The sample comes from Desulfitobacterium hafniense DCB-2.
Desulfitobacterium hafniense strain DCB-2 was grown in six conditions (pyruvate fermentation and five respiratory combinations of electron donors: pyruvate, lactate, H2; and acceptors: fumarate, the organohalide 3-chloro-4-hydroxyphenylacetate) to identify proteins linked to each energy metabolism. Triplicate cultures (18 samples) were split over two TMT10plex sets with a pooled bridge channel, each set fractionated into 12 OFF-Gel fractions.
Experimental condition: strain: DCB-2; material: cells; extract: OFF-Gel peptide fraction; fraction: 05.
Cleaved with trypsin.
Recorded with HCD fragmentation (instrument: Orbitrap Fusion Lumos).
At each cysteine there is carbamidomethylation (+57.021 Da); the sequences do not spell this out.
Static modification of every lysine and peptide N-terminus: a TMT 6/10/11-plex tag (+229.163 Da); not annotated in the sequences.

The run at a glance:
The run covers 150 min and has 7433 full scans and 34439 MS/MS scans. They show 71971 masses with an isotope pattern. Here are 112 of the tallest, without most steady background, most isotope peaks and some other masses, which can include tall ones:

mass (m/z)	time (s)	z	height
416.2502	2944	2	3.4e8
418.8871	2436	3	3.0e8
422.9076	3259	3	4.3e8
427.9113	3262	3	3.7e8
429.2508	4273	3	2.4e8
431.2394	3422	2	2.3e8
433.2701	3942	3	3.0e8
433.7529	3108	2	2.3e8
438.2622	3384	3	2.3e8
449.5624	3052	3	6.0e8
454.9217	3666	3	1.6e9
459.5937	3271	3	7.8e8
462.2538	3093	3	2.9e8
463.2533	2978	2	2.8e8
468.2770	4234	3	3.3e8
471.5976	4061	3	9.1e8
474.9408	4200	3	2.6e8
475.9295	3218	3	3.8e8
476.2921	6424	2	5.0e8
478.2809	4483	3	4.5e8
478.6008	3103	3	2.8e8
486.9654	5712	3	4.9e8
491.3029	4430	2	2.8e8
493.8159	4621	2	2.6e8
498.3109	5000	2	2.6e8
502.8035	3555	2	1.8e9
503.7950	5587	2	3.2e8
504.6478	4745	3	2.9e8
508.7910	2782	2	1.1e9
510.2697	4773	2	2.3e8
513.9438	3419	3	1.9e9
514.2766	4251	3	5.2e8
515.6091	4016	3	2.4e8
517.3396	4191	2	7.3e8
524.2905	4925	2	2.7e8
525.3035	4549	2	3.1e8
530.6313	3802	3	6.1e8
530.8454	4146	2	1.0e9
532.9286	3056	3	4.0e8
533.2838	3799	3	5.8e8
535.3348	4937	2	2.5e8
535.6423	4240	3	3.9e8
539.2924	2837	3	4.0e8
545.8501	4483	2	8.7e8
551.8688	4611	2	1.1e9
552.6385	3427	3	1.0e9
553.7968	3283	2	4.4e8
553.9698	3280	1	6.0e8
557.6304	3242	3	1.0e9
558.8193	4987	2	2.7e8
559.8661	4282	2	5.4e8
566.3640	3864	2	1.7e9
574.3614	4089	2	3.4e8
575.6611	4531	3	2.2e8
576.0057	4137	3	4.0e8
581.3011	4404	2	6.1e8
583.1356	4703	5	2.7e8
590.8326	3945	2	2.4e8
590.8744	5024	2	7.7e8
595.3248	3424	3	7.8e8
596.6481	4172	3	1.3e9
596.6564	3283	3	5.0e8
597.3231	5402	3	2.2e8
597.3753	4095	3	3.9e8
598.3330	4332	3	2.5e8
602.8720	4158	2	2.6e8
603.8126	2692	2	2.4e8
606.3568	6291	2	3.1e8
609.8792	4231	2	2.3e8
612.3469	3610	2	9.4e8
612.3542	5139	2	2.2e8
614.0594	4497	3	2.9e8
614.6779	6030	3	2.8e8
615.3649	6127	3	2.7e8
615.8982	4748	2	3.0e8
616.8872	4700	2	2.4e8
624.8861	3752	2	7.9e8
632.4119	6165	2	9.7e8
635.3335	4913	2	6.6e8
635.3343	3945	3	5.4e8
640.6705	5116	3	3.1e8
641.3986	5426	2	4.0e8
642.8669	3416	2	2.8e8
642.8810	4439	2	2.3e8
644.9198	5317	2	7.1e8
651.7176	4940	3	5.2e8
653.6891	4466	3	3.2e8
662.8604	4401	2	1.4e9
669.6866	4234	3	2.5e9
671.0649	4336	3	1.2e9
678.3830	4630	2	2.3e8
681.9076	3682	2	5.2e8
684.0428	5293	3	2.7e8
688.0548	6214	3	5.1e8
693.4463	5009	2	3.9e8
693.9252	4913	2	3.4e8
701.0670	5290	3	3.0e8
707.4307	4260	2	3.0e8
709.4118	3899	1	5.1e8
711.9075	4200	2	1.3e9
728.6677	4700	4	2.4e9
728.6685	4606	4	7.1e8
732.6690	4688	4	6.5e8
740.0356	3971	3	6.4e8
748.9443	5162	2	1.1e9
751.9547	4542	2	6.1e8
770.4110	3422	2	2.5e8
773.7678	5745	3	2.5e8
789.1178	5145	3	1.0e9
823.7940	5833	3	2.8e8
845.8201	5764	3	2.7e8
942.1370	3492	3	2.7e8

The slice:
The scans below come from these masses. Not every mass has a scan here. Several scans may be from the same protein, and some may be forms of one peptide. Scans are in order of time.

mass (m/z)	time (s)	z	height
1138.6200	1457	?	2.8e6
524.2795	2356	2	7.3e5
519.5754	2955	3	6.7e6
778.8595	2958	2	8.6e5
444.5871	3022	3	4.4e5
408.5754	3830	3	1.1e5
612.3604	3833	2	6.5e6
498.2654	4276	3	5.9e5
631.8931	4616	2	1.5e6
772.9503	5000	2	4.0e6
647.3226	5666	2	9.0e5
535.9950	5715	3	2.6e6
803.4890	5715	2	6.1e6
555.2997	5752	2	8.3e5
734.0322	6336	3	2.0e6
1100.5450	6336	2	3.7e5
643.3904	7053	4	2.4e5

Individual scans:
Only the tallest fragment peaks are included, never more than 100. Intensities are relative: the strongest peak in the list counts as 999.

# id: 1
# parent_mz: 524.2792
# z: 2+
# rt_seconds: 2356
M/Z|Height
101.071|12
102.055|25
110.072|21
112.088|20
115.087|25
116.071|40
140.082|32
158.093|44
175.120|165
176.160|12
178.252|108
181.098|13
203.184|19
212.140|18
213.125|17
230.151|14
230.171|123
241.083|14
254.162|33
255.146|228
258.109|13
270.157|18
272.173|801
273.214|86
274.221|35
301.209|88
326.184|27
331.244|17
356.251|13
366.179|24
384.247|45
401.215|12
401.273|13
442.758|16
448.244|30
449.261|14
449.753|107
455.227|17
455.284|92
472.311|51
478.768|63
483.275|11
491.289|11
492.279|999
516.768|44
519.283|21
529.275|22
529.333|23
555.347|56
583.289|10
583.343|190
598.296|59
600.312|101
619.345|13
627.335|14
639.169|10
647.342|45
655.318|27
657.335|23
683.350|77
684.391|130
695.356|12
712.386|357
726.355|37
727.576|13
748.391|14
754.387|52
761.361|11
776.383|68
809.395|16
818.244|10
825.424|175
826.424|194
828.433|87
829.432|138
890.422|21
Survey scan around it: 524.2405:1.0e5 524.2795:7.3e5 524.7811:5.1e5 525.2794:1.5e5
Marked peaks: [(175.120, "y1 +R"), (272.173, "y2 +P"), (401.215, "y3 +E"), (529.275, "y4 +Q"), (600.312, "y5 +A"), (301.209, "b1 +A"), (448.244, "b2 +M[Oxidation]"), (519.283, "b3 +A"), (647.342, "b4 +Q"), (776.383, "b5 +E"), (158.093, "y1-NH3"), (254.162, "y2-H2O"), (255.146, "y2-NH3"), (583.289, "y5-NH3"), (683.350, "y6-CH4SO"), (384.247, "b2-CH4SO"), (455.284, "b3-CH4SO"), (583.343, "b4-CH4SO"), (712.386, "b5-CH4SO"), (273.214, "a1"), (491.289, "a3"), (619.345, "a4"), (748.391, "a5"), (492.279, "precursor-CH4SO²⁺"), (101.071, "Q immonium"), (102.055, "E immonium"), (112.088, "R-NH3 immonium"), (230.171, "cleaved tag")]
Top hit: AM[Oxidation]AQEPR
Confidence in the match: 99%
Close rivals: none close
From: ABC transporter related (Dhaf_3252, B8G1L8)

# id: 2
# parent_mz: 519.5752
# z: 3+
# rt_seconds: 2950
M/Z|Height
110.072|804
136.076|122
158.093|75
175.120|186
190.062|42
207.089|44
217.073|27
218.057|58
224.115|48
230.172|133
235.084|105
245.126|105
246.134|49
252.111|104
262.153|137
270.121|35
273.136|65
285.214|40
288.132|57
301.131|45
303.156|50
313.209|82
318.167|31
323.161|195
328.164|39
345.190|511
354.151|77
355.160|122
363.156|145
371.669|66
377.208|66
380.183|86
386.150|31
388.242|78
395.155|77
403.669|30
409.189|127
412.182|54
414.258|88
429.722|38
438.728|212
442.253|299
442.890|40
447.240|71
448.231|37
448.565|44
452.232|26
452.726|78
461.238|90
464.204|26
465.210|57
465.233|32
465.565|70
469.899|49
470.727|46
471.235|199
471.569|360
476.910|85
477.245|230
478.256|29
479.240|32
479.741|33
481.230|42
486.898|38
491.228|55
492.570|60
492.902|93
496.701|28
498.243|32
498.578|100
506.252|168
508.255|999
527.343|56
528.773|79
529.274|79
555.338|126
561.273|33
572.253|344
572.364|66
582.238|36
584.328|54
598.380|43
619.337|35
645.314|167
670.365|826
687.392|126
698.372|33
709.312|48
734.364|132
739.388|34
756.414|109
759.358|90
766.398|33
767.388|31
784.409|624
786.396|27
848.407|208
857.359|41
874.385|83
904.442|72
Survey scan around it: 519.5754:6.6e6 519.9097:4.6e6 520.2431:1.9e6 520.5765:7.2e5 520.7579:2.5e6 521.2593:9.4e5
Marked peaks: [(175.120, "y1 +R"), (262.153, "y2 +S"), (409.189, "y3 +M[Oxidation]"), (572.253, "y4 +Y"), (709.312, "y5 +H"), (355.160, "y5²⁺"), (412.182, "y6²⁺ +N"), (377.208, "b1 +M[Oxidation]"), (506.252, "b2 +E"), (619.337, "b3 +L"), (734.364, "b4 +D"), (848.407, "b5 +N"), (158.093, "y1-NH3"), (245.126, "y2-NH3"), (345.190, "y3-CH4SO"), (508.255, "y4-CH4SO"), (645.314, "y5-CH4SO"), (323.161, "y5-CH4SO²⁺"), (759.358, "y6-CH4SO"), (380.183, "y6-CH4SO²⁺"), (403.669, "y6-NH3²⁺"), (874.385, "y7-CH4SO"), (442.253, "b2-CH4SO"), (555.338, "b3-CH4SO"), (670.365, "b4-CH4SO"), (784.409, "b5-CH4SO"), (478.256, "a2"), (498.243, "precursor-CH4SO³⁺"), (110.072, "H immonium"), (136.076, "Y immonium"), (230.172, "cleaved tag")]
Top hit: M[Oxidation]ELDNHYM[Oxidation]SR
Confidence in the match: 99%
Close rivals: none close
From: Riboflavin biosynthesis protein RibD (Dhaf_2808, B8FXB3)

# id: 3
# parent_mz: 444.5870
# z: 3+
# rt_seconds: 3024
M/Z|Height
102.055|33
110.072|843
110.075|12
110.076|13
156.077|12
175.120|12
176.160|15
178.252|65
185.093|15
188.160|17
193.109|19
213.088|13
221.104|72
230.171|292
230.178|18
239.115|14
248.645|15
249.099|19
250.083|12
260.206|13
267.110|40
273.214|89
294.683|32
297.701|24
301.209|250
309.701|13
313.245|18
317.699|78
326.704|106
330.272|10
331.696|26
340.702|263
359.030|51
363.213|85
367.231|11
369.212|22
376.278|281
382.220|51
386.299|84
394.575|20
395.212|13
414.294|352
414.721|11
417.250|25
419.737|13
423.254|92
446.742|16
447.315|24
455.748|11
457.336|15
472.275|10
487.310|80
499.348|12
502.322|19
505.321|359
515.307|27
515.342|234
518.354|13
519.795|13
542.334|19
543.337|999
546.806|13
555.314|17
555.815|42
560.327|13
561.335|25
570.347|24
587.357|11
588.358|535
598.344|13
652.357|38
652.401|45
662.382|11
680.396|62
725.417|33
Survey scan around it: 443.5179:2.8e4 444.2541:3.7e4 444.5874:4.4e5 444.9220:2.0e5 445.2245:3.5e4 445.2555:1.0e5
Marked peaks: [(376.278, "y1 +K"), (505.321, "y2 +E"), (652.357, "y3 +M[Oxidation]"), (395.212, "y4²⁺ +H"), (301.209, "b1 +A"), (414.294, "b2 +L"), (543.337, "b3 +E"), (680.396, "b4 +H"), (340.702, "b4²⁺"), (487.310, "y2-H2O"), (588.358, "y3-CH4SO"), (725.417, "y4-CH4SO"), (363.213, "y4-CH4SO²⁺"), (662.382, "b4-H2O"), (331.696, "b4-H2O²⁺"), (273.214, "a1"), (386.299, "a2"), (515.342, "a3"), (652.401, "a4"), (423.254, "precursor-CH4SO³⁺"), (239.115, "internal-EH-CO"), (249.099, "internal-EH-H2O"), (267.110, "internal-EH"), (102.055, "E immonium"), (110.072, "H immonium"), (230.171, "cleaved tag")]
Top hit: ALEHM[Oxidation]EK
Confidence in the match: 99%
Close rivals: none close
From: ABC transporter related (Dhaf_3313, B8G2I1)

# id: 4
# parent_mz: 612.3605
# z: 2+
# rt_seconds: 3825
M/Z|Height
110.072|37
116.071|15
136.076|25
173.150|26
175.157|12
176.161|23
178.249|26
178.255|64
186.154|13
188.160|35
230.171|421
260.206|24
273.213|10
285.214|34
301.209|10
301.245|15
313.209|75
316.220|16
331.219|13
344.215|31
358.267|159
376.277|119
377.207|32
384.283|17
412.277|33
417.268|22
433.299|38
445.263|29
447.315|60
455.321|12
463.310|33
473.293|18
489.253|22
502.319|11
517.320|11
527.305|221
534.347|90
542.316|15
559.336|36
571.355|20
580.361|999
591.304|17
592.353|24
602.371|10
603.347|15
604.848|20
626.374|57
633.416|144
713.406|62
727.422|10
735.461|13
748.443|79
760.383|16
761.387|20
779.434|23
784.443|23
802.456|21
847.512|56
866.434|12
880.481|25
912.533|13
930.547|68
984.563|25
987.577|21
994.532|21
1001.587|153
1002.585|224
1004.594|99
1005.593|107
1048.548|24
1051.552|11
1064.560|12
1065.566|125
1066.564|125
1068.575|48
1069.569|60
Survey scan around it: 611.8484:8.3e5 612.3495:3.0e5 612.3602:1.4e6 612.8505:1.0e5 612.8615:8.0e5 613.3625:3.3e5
Marked peaks: [(376.277, "y1 +K"), (447.315, "y2 +A"), (534.347, "y3 +S"), (633.416, "y4 +V"), (748.443, "y5 +D"), (847.512, "y6 +V"), (377.207, "b1 +M[Oxidation]"), (591.304, "b3 +VD"), (358.267, "y1-H2O"), (517.320, "y3-NH3"), (412.277, "b2-CH4SO"), (527.305, "b3-CH4SO"), (626.374, "b4-CH4SO"), (713.406, "b5-CH4SO"), (784.443, "b6-CH4SO"), (580.361, "precursor-CH4SO²⁺"), (230.171, "cleaved tag")]
Top hit: M[Oxidation]VDVSAK
Confidence in the match: 90%
Close rivals: none close
From: Cyclic pyranopterin monophosphate synthase (moaC, B8FNT2)

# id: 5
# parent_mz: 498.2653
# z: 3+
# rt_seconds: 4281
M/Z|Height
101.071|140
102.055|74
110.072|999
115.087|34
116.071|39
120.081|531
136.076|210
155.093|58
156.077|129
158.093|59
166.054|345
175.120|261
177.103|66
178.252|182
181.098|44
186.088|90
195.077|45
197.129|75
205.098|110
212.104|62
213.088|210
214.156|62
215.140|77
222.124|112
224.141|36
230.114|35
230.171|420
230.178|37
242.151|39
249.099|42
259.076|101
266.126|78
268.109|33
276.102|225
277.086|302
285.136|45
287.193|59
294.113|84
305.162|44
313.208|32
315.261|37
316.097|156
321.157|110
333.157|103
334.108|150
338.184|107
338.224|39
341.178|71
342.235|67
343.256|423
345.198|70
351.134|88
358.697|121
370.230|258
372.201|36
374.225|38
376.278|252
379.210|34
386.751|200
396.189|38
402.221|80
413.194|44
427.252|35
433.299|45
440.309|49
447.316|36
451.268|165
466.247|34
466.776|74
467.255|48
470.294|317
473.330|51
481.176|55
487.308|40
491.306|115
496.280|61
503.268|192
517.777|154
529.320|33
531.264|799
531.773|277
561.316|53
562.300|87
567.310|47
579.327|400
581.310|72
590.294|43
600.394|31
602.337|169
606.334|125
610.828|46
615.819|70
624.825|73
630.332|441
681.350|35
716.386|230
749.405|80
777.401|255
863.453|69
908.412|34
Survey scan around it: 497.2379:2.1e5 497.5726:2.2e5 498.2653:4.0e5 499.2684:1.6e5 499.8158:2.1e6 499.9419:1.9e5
Marked peaks: [(175.120, "y1 +R"), (338.184, "y2 +Y"), (451.268, "y3 +I"), (579.327, "y4 +Q"), (716.386, "y5 +H"), (358.697, "y5²⁺"), (863.453, "y6 +F"), (345.198, "b1 +D"), (402.221, "b2 +G"), (531.264, "b3 +E"), (630.332, "b4 +V"), (777.401, "b5 +F"), (158.093, "y1-NH3"), (321.157, "y2-NH3"), (561.316, "y4-H2O"), (562.300, "y4-NH3"), (374.225, "a2"), (503.268, "a3"), (602.337, "a4"), (749.405, "a5"), (379.210, "internal-HQI"), (413.194, "internal-FHQ"), (101.071, "Q immonium"), (102.055, "E immonium"), (110.072, "H immonium"), (120.081, "F immonium"), (136.076, "Y immonium"), (230.171, "cleaved tag")]
Top hit: DGEVFHQIYR
Confidence in the match: 99%
Close rivals: none close
From: ABC transporter related (Dhaf_0523, B8FUU4)

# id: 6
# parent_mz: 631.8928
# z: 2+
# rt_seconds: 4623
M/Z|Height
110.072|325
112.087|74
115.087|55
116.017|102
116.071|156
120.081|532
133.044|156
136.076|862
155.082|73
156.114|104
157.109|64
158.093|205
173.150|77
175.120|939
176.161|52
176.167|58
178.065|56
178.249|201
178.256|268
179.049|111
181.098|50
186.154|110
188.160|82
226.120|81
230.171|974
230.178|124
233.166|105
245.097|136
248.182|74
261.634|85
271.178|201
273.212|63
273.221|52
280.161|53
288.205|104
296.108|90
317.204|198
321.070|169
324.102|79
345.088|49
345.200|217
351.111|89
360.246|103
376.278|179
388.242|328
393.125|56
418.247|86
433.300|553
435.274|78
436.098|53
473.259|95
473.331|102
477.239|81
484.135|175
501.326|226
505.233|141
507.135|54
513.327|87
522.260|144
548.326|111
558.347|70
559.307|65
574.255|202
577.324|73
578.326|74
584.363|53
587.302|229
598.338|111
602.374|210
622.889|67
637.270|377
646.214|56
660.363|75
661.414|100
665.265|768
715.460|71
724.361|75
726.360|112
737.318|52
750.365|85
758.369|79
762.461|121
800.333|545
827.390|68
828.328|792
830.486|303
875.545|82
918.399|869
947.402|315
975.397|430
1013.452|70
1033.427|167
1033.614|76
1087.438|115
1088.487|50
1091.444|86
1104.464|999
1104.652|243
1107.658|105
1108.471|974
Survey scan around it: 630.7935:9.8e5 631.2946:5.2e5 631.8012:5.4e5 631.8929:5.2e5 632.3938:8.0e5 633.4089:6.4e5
Marked peaks: [(376.278, "y1 +K"), (433.300, "y2 +G"), (548.326, "y3 +D"), (661.414, "y4 +L"), (762.461, "y5 +T"), (875.545, "y6 +L"), (317.204, "b1 +S"), (388.242, "b2 +A"), (501.326, "b3 +L"), (602.374, "b4 +T"), (715.460, "b5 +L"), (830.486, "b6 +D"), (584.363, "b4-H2O"), (360.246, "a2"), (473.331, "a3"), (622.889, "precursor-H2O²⁺"), (230.171, "cleaved tag")]
Top hit: SALTLDGK
Confidence in the match: 90%
Close rivals: none close
From: Riboflavin biosynthesis protein RibD (Dhaf_2808, B8FXB3)

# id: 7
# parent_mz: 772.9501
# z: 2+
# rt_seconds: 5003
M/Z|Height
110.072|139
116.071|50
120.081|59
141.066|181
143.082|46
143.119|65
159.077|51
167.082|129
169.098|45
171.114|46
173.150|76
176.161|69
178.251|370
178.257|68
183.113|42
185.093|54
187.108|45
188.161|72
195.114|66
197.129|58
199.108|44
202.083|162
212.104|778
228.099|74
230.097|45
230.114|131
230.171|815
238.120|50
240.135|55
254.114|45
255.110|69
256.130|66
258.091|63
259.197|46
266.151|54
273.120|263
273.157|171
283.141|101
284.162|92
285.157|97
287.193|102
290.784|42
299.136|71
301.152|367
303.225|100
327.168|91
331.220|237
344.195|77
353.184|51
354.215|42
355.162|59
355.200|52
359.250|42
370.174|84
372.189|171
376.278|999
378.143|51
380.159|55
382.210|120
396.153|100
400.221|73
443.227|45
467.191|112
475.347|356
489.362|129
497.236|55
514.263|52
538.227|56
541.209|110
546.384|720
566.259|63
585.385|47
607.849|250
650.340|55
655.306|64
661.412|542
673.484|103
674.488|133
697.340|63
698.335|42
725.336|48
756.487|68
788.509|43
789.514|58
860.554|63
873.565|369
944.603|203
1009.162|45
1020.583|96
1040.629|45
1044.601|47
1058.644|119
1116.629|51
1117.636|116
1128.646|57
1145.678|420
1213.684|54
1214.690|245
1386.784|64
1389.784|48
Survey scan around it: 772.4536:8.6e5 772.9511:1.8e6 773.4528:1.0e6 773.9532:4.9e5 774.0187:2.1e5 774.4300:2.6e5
Marked peaks: [(376.278, "y1 +K"), (489.362, "y2 +I"), (673.484, "y4 +AL"), (788.509, "y5 +D"), (1116.629, "y8 +PCA"), (1213.684, "y9 +P"), (331.220, "b1 +T"), (359.250, "y1-NH3"), (303.225, "a1"), (230.171, "cleaved tag"), (674.488, "y4+i"), (789.514, "y5+i"), (1117.636, "y8+i"), (1214.690, "y9+i")]
Top hit: TPPCADALIK isolated at M+1
Confidence in the match: 55%
Close rivals: something else (prob. 45%)
From: Riboflavin biosynthesis protein RibD (Dhaf_2808, B8FXB3), if the peptide is right

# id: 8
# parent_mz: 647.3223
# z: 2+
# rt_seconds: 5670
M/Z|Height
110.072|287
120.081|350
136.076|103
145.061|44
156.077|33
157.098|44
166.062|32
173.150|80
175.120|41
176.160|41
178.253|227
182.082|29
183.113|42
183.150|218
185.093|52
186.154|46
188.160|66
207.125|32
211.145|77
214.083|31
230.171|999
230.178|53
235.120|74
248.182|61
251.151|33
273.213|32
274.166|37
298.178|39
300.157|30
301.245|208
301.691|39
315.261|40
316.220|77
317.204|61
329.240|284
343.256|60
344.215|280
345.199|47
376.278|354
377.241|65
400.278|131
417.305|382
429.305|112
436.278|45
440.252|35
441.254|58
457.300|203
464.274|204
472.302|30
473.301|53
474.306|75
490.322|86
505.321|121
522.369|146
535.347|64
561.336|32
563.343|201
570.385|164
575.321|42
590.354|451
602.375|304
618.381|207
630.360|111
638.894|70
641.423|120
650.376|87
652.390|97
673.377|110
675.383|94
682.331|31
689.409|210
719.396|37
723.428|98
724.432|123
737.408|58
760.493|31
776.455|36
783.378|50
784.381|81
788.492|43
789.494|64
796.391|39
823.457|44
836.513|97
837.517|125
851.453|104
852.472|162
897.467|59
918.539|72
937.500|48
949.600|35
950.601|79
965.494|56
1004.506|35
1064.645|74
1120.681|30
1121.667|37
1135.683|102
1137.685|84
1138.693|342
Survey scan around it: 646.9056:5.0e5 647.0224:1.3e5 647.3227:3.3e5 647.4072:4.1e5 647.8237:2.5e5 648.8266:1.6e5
Marked peaks: [(182.082, "y1 +Y"), (317.204, "b1 +S"), (464.274, "b2 +F"), (563.343, "b3 +V"), (650.376, "b4 +S"), (737.408, "b5 +S"), (851.453, "b6 +N"), (965.494, "b7 +N"), (719.396, "b5-H2O"), (436.278, "a2"), (535.347, "a3"), (823.457, "a6"), (937.500, "a7"), (120.081, "F immonium"), (136.076, "Y immonium"), (230.171, "cleaved tag")]
Top hit: SFVSSNNFY
Confidence in the match: 90%
Close rivals: none close
From: Ig domain protein group 2 domain protein (Dhaf_4476, B8FWI0)

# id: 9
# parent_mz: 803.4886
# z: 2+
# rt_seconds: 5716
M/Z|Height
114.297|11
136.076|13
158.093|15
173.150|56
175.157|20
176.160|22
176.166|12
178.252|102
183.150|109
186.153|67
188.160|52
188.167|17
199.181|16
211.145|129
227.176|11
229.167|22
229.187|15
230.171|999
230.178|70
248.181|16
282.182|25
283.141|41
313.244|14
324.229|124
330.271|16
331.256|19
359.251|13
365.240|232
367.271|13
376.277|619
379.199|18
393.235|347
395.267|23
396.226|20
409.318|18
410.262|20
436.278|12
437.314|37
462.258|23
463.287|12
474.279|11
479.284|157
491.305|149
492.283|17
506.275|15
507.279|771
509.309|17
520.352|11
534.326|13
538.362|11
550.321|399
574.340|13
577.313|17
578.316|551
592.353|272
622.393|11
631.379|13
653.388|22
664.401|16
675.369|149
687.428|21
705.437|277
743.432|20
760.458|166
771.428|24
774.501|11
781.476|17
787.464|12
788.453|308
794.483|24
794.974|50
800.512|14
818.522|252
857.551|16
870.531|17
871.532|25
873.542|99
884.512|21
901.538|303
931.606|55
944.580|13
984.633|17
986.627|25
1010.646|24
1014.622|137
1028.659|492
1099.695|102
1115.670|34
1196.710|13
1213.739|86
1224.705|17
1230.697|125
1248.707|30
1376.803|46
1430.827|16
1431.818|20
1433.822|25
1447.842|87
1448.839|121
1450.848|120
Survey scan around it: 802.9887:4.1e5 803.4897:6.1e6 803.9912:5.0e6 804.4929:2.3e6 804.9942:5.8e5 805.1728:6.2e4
Marked peaks: [(376.277, "y1 +K"), (491.305, "y2 +D"), (592.353, "y3 +T"), (705.437, "y4 +L"), (818.522, "y5 +L"), (931.606, "y6 +I"), (1028.659, "y7 +P"), (1099.695, "y8 +A"), (1213.739, "y9 +N"), (393.235, "b1 +Y"), (507.279, "b2 +N"), (578.316, "b3 +A"), (675.369, "b4 +P"), (788.453, "b5 +I"), (901.538, "b6 +L"), (1014.622, "b7 +L"), (1115.670, "b8 +T"), (1230.697, "b9 +D"), (359.251, "y1-NH3"), (474.279, "y2-NH3"), (574.340, "y3-H2O"), (687.428, "y4-H2O"), (800.512, "y5-H2O"), (1010.646, "y7-H2O"), (1196.710, "y9-NH3"), (771.428, "b5-NH3"), (884.512, "b6-NH3"), (365.240, "a1"), (479.284, "a2"), (550.321, "a3"), (760.458, "a5"), (873.542, "a6"), (986.627, "a7"), (794.483, "precursor-H2O²⁺"), (794.974, "precursor-NH3²⁺"), (183.150, "internal-PI-CO"), (199.181, "internal-IL-CO"), (211.145, "internal-PI"), (227.176, "internal-IL"), (282.182, "internal-API"), (283.141, "internal-NAP"), (324.229, "internal-PIL"), (395.267, "internal-APIL"), (396.226, "internal-NAPI"), (437.314, "internal-PILL"), (538.362, "internal-PILLT"), (653.388, "internal-PILLTD"), (136.076, "Y immonium"), (230.171, "cleaved tag")]
Top hit: YNAPILLTDK
Confidence in the match: 99%
Close rivals: none close
From: Ig domain protein group 2 domain protein (Dhaf_4476, B8FWI0)

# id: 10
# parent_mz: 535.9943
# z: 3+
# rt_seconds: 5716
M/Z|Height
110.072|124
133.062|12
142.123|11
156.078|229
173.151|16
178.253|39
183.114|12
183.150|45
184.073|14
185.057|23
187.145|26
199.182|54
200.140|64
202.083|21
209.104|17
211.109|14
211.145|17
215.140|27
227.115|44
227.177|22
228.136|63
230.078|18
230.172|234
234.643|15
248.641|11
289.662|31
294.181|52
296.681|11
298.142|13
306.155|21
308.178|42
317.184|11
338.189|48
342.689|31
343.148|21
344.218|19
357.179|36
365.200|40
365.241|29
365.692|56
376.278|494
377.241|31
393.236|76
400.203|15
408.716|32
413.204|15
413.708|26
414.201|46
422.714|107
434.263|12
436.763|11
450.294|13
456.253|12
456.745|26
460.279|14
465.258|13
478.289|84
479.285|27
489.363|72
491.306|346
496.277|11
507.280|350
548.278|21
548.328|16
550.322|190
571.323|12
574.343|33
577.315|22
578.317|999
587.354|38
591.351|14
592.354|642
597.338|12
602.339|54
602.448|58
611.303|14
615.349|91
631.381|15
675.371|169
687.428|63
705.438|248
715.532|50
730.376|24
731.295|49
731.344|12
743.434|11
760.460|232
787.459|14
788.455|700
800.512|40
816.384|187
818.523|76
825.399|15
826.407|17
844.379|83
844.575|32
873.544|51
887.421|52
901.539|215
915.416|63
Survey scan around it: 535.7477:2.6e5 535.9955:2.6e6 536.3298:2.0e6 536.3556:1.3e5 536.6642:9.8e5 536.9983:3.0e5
Same neutral mass as scan 9, in a different charge state and at about the same time. The peaks in common include scan 9's b4, b5, b6, y1, y2, y3, y4 and y5.
Marked peaks: [(376.278, "y1 +K"), (491.306, "y2 +D"), (592.354, "y3 +T"), (296.681, "y3²⁺"), (705.438, "y4 +L"), (818.523, "y5 +L"), (393.236, "b1 +Y"), (507.280, "b2 +N"), (578.317, "b3 +A"), (675.371, "b4 +P"), (788.455, "b5 +I"), (901.539, "b6 +L"), (574.343, "y3-H2O"), (687.428, "y4-H2O"), (344.218, "y4-H2O²⁺"), (800.512, "y5-H2O"), (365.241, "a1"), (479.285, "a2"), (550.322, "a3"), (760.460, "a5"), (873.544, "a6"), (183.150, "internal-PI-CO"), (187.145, "internal-LT-CO"), (199.182, "internal-IL-CO"), (211.145, "internal-PI"), (215.140, "internal-LT"), (227.177, "internal-IL"), (230.172, "cleaved tag")]
Top hit: YNAPILLTDK
Confidence in the match: 99%
Close rivals: none close
From: Ig domain protein group 2 domain protein (Dhaf_4476, B8FWI0)

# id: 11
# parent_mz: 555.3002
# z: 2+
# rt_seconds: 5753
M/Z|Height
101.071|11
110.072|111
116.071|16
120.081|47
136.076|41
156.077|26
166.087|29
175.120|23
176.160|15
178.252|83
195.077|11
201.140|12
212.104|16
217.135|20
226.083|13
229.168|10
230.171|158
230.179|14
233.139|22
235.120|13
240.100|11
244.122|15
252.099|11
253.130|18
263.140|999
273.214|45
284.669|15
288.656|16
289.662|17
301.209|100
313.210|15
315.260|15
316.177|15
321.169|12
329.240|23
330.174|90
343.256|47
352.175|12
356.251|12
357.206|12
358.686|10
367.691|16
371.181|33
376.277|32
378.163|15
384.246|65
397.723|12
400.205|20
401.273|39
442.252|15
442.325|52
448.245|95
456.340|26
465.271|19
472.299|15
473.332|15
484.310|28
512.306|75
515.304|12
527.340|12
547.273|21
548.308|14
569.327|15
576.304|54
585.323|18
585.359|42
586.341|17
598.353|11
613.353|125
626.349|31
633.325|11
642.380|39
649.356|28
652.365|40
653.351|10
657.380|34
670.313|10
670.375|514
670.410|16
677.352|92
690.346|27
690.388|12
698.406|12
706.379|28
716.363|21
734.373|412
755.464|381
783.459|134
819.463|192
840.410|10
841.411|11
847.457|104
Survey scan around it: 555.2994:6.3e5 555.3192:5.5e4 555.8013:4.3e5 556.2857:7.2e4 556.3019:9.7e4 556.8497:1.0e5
Marked peaks: [(166.087, "y1 +F"), (263.140, "y2 +P"), (301.209, "b1 +A"), (448.245, "b2 +M[Oxidation]"), (576.304, "b3 +Q"), (677.352, "b4 +T"), (734.373, "b5 +G"), (847.457, "b6 +L"), (384.246, "b2-CH4SO"), (512.306, "b3-CH4SO"), (613.353, "b4-CH4SO"), (670.375, "b5-CH4SO"), (716.363, "b5-H2O"), (783.459, "b6-CH4SO"), (273.214, "a1"), (548.308, "a3"), (649.356, "a4"), (706.379, "a5"), (819.463, "a6"), (101.071, "Q immonium"), (120.081, "F immonium"), (230.171, "cleaved tag")]
Top hit: AM[Oxidation]QTGLPF
Confidence in the match: 99%
Close rivals: none close
From: Riboflavin biosynthesis protein RibD (Dhaf_2808, B8FXB3)

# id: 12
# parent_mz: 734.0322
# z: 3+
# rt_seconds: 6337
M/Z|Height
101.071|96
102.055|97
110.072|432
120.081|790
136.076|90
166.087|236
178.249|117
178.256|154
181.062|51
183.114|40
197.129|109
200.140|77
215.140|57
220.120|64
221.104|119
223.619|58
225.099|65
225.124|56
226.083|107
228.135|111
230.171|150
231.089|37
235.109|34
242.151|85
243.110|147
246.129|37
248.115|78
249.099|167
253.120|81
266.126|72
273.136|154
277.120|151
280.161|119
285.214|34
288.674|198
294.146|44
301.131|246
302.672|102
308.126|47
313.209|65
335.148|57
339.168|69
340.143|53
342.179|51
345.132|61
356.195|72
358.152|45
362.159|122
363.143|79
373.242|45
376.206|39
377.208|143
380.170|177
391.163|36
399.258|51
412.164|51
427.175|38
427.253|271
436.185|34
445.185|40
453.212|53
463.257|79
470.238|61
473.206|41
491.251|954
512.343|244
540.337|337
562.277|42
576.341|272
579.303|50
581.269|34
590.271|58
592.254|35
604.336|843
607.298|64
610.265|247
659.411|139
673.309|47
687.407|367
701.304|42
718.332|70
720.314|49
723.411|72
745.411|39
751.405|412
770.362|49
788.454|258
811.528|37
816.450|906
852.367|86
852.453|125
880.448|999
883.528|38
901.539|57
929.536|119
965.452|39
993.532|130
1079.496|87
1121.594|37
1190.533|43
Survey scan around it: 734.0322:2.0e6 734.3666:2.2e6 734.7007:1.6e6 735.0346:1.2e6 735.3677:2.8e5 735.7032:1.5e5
Marked peaks: [(166.087, "y1 +F"), (253.120, "y2 +S"), (473.206, "y4 +YG"), (610.265, "y5 +H"), (852.367, "y7 +NQ"), (965.452, "y8 +L"), (1079.496, "y9 +N"), (377.208, "b1 +M[Oxidation]"), (491.251, "b2 +N"), (604.336, "b3 +L"), (751.405, "b4 +F"), (880.448, "b5 +E"), (993.532, "b6 +I"), (1121.594, "b7 +Q"), (235.109, "y2-H2O"), (592.254, "y5-H2O"), (720.314, "y6-H2O"), (1190.533, "y10-NH3"), (427.253, "b2-CH4SO"), (540.337, "b3-CH4SO"), (687.407, "b4-CH4SO"), (816.450, "b5-CH4SO"), (929.536, "b6-CH4SO"), (463.257, "a2"), (576.341, "a3"), (723.411, "a4"), (852.453, "a5"), (200.140, "internal-NL-CO"), (228.135, "internal-NL"), (242.151, "internal-IQ"), (243.110, "internal-QN"), (266.126, "internal-QH"), (273.136, "internal-HY-CO"), (277.120, "internal-FE"), (301.131, "internal-HY"), (308.126, "internal-YGS"), (342.179, "internal-NLN"), (356.195, "internal-IQN"), (358.152, "internal-HYG"), (380.170, "internal-NQH"), (445.185, "internal-HYGS"), (470.238, "internal-QNLN"), (101.071, "Q immonium"), (102.055, "E immonium"), (110.072, "H immonium"), (120.081, "F immonium"), (136.076, "Y immonium"), (230.171, "cleaved tag")]
Top hit: M[Oxidation]NLFEIQNLNQHYGSF
Confidence in the match: 99%
Close rivals: none close
From: ABC transporter related (Dhaf_3252, B8G1L8)

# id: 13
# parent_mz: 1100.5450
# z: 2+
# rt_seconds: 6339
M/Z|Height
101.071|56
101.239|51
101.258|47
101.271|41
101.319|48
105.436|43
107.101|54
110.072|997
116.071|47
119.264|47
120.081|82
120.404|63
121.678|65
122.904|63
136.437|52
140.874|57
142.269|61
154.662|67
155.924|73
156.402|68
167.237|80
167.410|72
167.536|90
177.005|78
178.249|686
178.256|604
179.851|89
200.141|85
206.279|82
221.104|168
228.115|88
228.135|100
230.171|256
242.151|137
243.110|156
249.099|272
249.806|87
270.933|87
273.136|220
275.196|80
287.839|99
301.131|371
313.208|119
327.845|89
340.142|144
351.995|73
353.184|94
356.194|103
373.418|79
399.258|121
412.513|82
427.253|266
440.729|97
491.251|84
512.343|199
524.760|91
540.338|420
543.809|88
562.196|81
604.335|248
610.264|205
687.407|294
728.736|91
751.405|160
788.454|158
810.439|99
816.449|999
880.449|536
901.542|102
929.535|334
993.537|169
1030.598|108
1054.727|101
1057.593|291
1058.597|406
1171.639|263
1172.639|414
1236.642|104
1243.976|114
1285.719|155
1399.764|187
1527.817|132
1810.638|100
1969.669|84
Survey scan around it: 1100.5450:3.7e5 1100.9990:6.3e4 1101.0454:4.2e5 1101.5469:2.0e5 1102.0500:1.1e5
Same neutral mass as scan 12, at another charge and at about the same time. Shared peaks include scan 12's b2, b3, b4, b5, b6 and y5.
Marked peaks: [(610.264, "y5"), (491.251, "b2 +M[Oxidation]N"), (604.335, "b3 +L"), (751.405, "b4 +F"), (880.449, "b5 +E"), (993.537, "b6 +I"), (427.253, "b2-CH4SO"), (540.338, "b3-CH4SO"), (687.407, "b4-CH4SO"), (816.449, "b5-CH4SO"), (929.535, "b6-CH4SO"), (1057.593, "b7-CH4SO"), (1171.639, "b8-CH4SO"), (101.071, "Q immonium"), (110.072, "H immonium"), (120.081, "F immonium"), (230.171, "cleaved tag")]
Top hit: M[Oxidation]NLFEIQNLNQHYGSF
Confidence in the match: 70%
Close rivals: something else (prob. 30%)
From: ABC transporter related (Dhaf_3252, B8G1L8), if the peptide is right

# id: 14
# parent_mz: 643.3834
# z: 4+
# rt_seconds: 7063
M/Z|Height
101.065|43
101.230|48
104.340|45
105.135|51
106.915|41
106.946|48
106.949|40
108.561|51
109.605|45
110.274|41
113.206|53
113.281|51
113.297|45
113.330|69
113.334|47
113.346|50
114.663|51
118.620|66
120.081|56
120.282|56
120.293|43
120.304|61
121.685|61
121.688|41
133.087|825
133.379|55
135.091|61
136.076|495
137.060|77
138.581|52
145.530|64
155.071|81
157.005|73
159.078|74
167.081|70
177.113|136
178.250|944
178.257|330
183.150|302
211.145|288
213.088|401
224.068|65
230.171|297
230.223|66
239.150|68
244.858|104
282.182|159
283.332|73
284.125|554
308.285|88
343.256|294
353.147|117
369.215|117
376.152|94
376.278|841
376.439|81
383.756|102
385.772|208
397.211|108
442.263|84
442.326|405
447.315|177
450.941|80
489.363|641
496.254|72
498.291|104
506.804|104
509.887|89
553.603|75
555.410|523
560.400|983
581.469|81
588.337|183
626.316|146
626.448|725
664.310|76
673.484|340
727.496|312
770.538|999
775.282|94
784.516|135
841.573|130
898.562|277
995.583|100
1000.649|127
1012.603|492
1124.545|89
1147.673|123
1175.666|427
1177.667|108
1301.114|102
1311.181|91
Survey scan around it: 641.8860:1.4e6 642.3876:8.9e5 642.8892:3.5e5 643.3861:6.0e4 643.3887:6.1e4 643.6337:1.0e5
Marked peaks: [(376.278, "y1 +K"), (489.363, "y2 +L"), (560.400, "y3 +A"), (673.484, "y4 +L"), (770.538, "y5 +P"), (385.772, "y5²⁺"), (841.573, "y6 +A"), (343.256, "b1 +I"), (442.326, "b2 +V"), (555.410, "b3 +L"), (626.448, "b4 +A"), (727.496, "b5 +T"), (784.516, "b6 +G"), (898.562, "b7 +N"), (1012.603, "b8 +N"), (1175.666, "b9 +Y"), (995.583, "b8-NH3"), (1147.673, "a9"), (159.078, "internal-TG"), (183.150, "internal-PL-CO"), (211.145, "internal-PL"), (213.088, "internal-PD"), (282.182, "internal-APL"), (284.125, "internal-PDA"), (376.152, "internal-YPD"), (397.211, "internal-PDAL"), (136.076, "Y immonium"), (230.171, "cleaved tag")]
Top hit: IVLATGNNYPDALSAAPLALK
Confidence in the match: 99%
Close rivals: none close
From: Ig domain protein group 2 domain protein (Dhaf_4476, B8FWI0)

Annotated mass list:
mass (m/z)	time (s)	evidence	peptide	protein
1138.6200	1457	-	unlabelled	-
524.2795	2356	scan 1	AM[Oxidation]AQEPR	ABC transporter related (B8G1L8)
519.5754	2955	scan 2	M[Oxidation]ELDNHYM[Oxidation]SR	Riboflavin biosynthesis protein RibD (B8FXB3)
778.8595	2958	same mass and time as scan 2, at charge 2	M[Oxidation]ELDNHYM[Oxidation]SR	Riboflavin biosynthesis protein RibD (B8FXB3)
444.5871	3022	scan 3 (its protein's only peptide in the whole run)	ALEHM[Oxidation]EK	ABC transporter related (B8G2I1) (rests on one peptide)
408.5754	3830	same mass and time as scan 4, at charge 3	M[Oxidation]VDVSAK	moaC
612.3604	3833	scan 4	M[Oxidation]VDVSAK	moaC
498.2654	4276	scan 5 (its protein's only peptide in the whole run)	DGEVFHQIYR	ABC transporter related (B8FUU4) (rests on one peptide)
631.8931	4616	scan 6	SALTLDGK	Riboflavin biosynthesis protein RibD (B8FXB3)
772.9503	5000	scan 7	TPPCADALIK isolated at M+1 (uncertain)	Riboflavin biosynthesis protein RibD (B8FXB3), if the peptide is right
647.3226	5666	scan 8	SFVSSNNFY	Ig domain protein group 2 domain protein (B8FWI0)
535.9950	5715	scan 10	YNAPILLTDK	Ig domain protein group 2 domain protein (B8FWI0)
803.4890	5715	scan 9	YNAPILLTDK	Ig domain protein group 2 domain protein (B8FWI0)
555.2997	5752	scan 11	AM[Oxidation]QTGLPF	Riboflavin biosynthesis protein RibD (B8FXB3)
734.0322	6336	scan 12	M[Oxidation]NLFEIQNLNQHYGSF	ABC transporter related (B8G1L8)
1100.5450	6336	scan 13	M[Oxidation]NLFEIQNLNQHYGSF (uncertain)	ABC transporter related (B8G1L8), if the peptide is right
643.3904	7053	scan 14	IVLATGNNYPDALSAAPLALK	Ig domain protein group 2 domain protein (B8FWI0)

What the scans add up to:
- Scans 1 and 12: 2 peptides of ABC transporter related (Dhaf_3252, B8G1L8). These scans cover residues 1-16 and 153-159 of its 259 residues. Scan 13 may belong here too.
- Scans 2, 6 and 11: 3 peptides of Riboflavin biosynthesis protein RibD (Dhaf_2808, B8FXB3). These scans cover residues 1-10, 142-149 and 154-161 of its 365 residues. Scan 7 may belong here too.
- Scans 8, 9, 10 and 14: 3 peptides of Ig domain protein group 2 domain protein (Dhaf_4476, B8FWI0). These scans cover residues 304-334 and 441-449 of its 570 residues.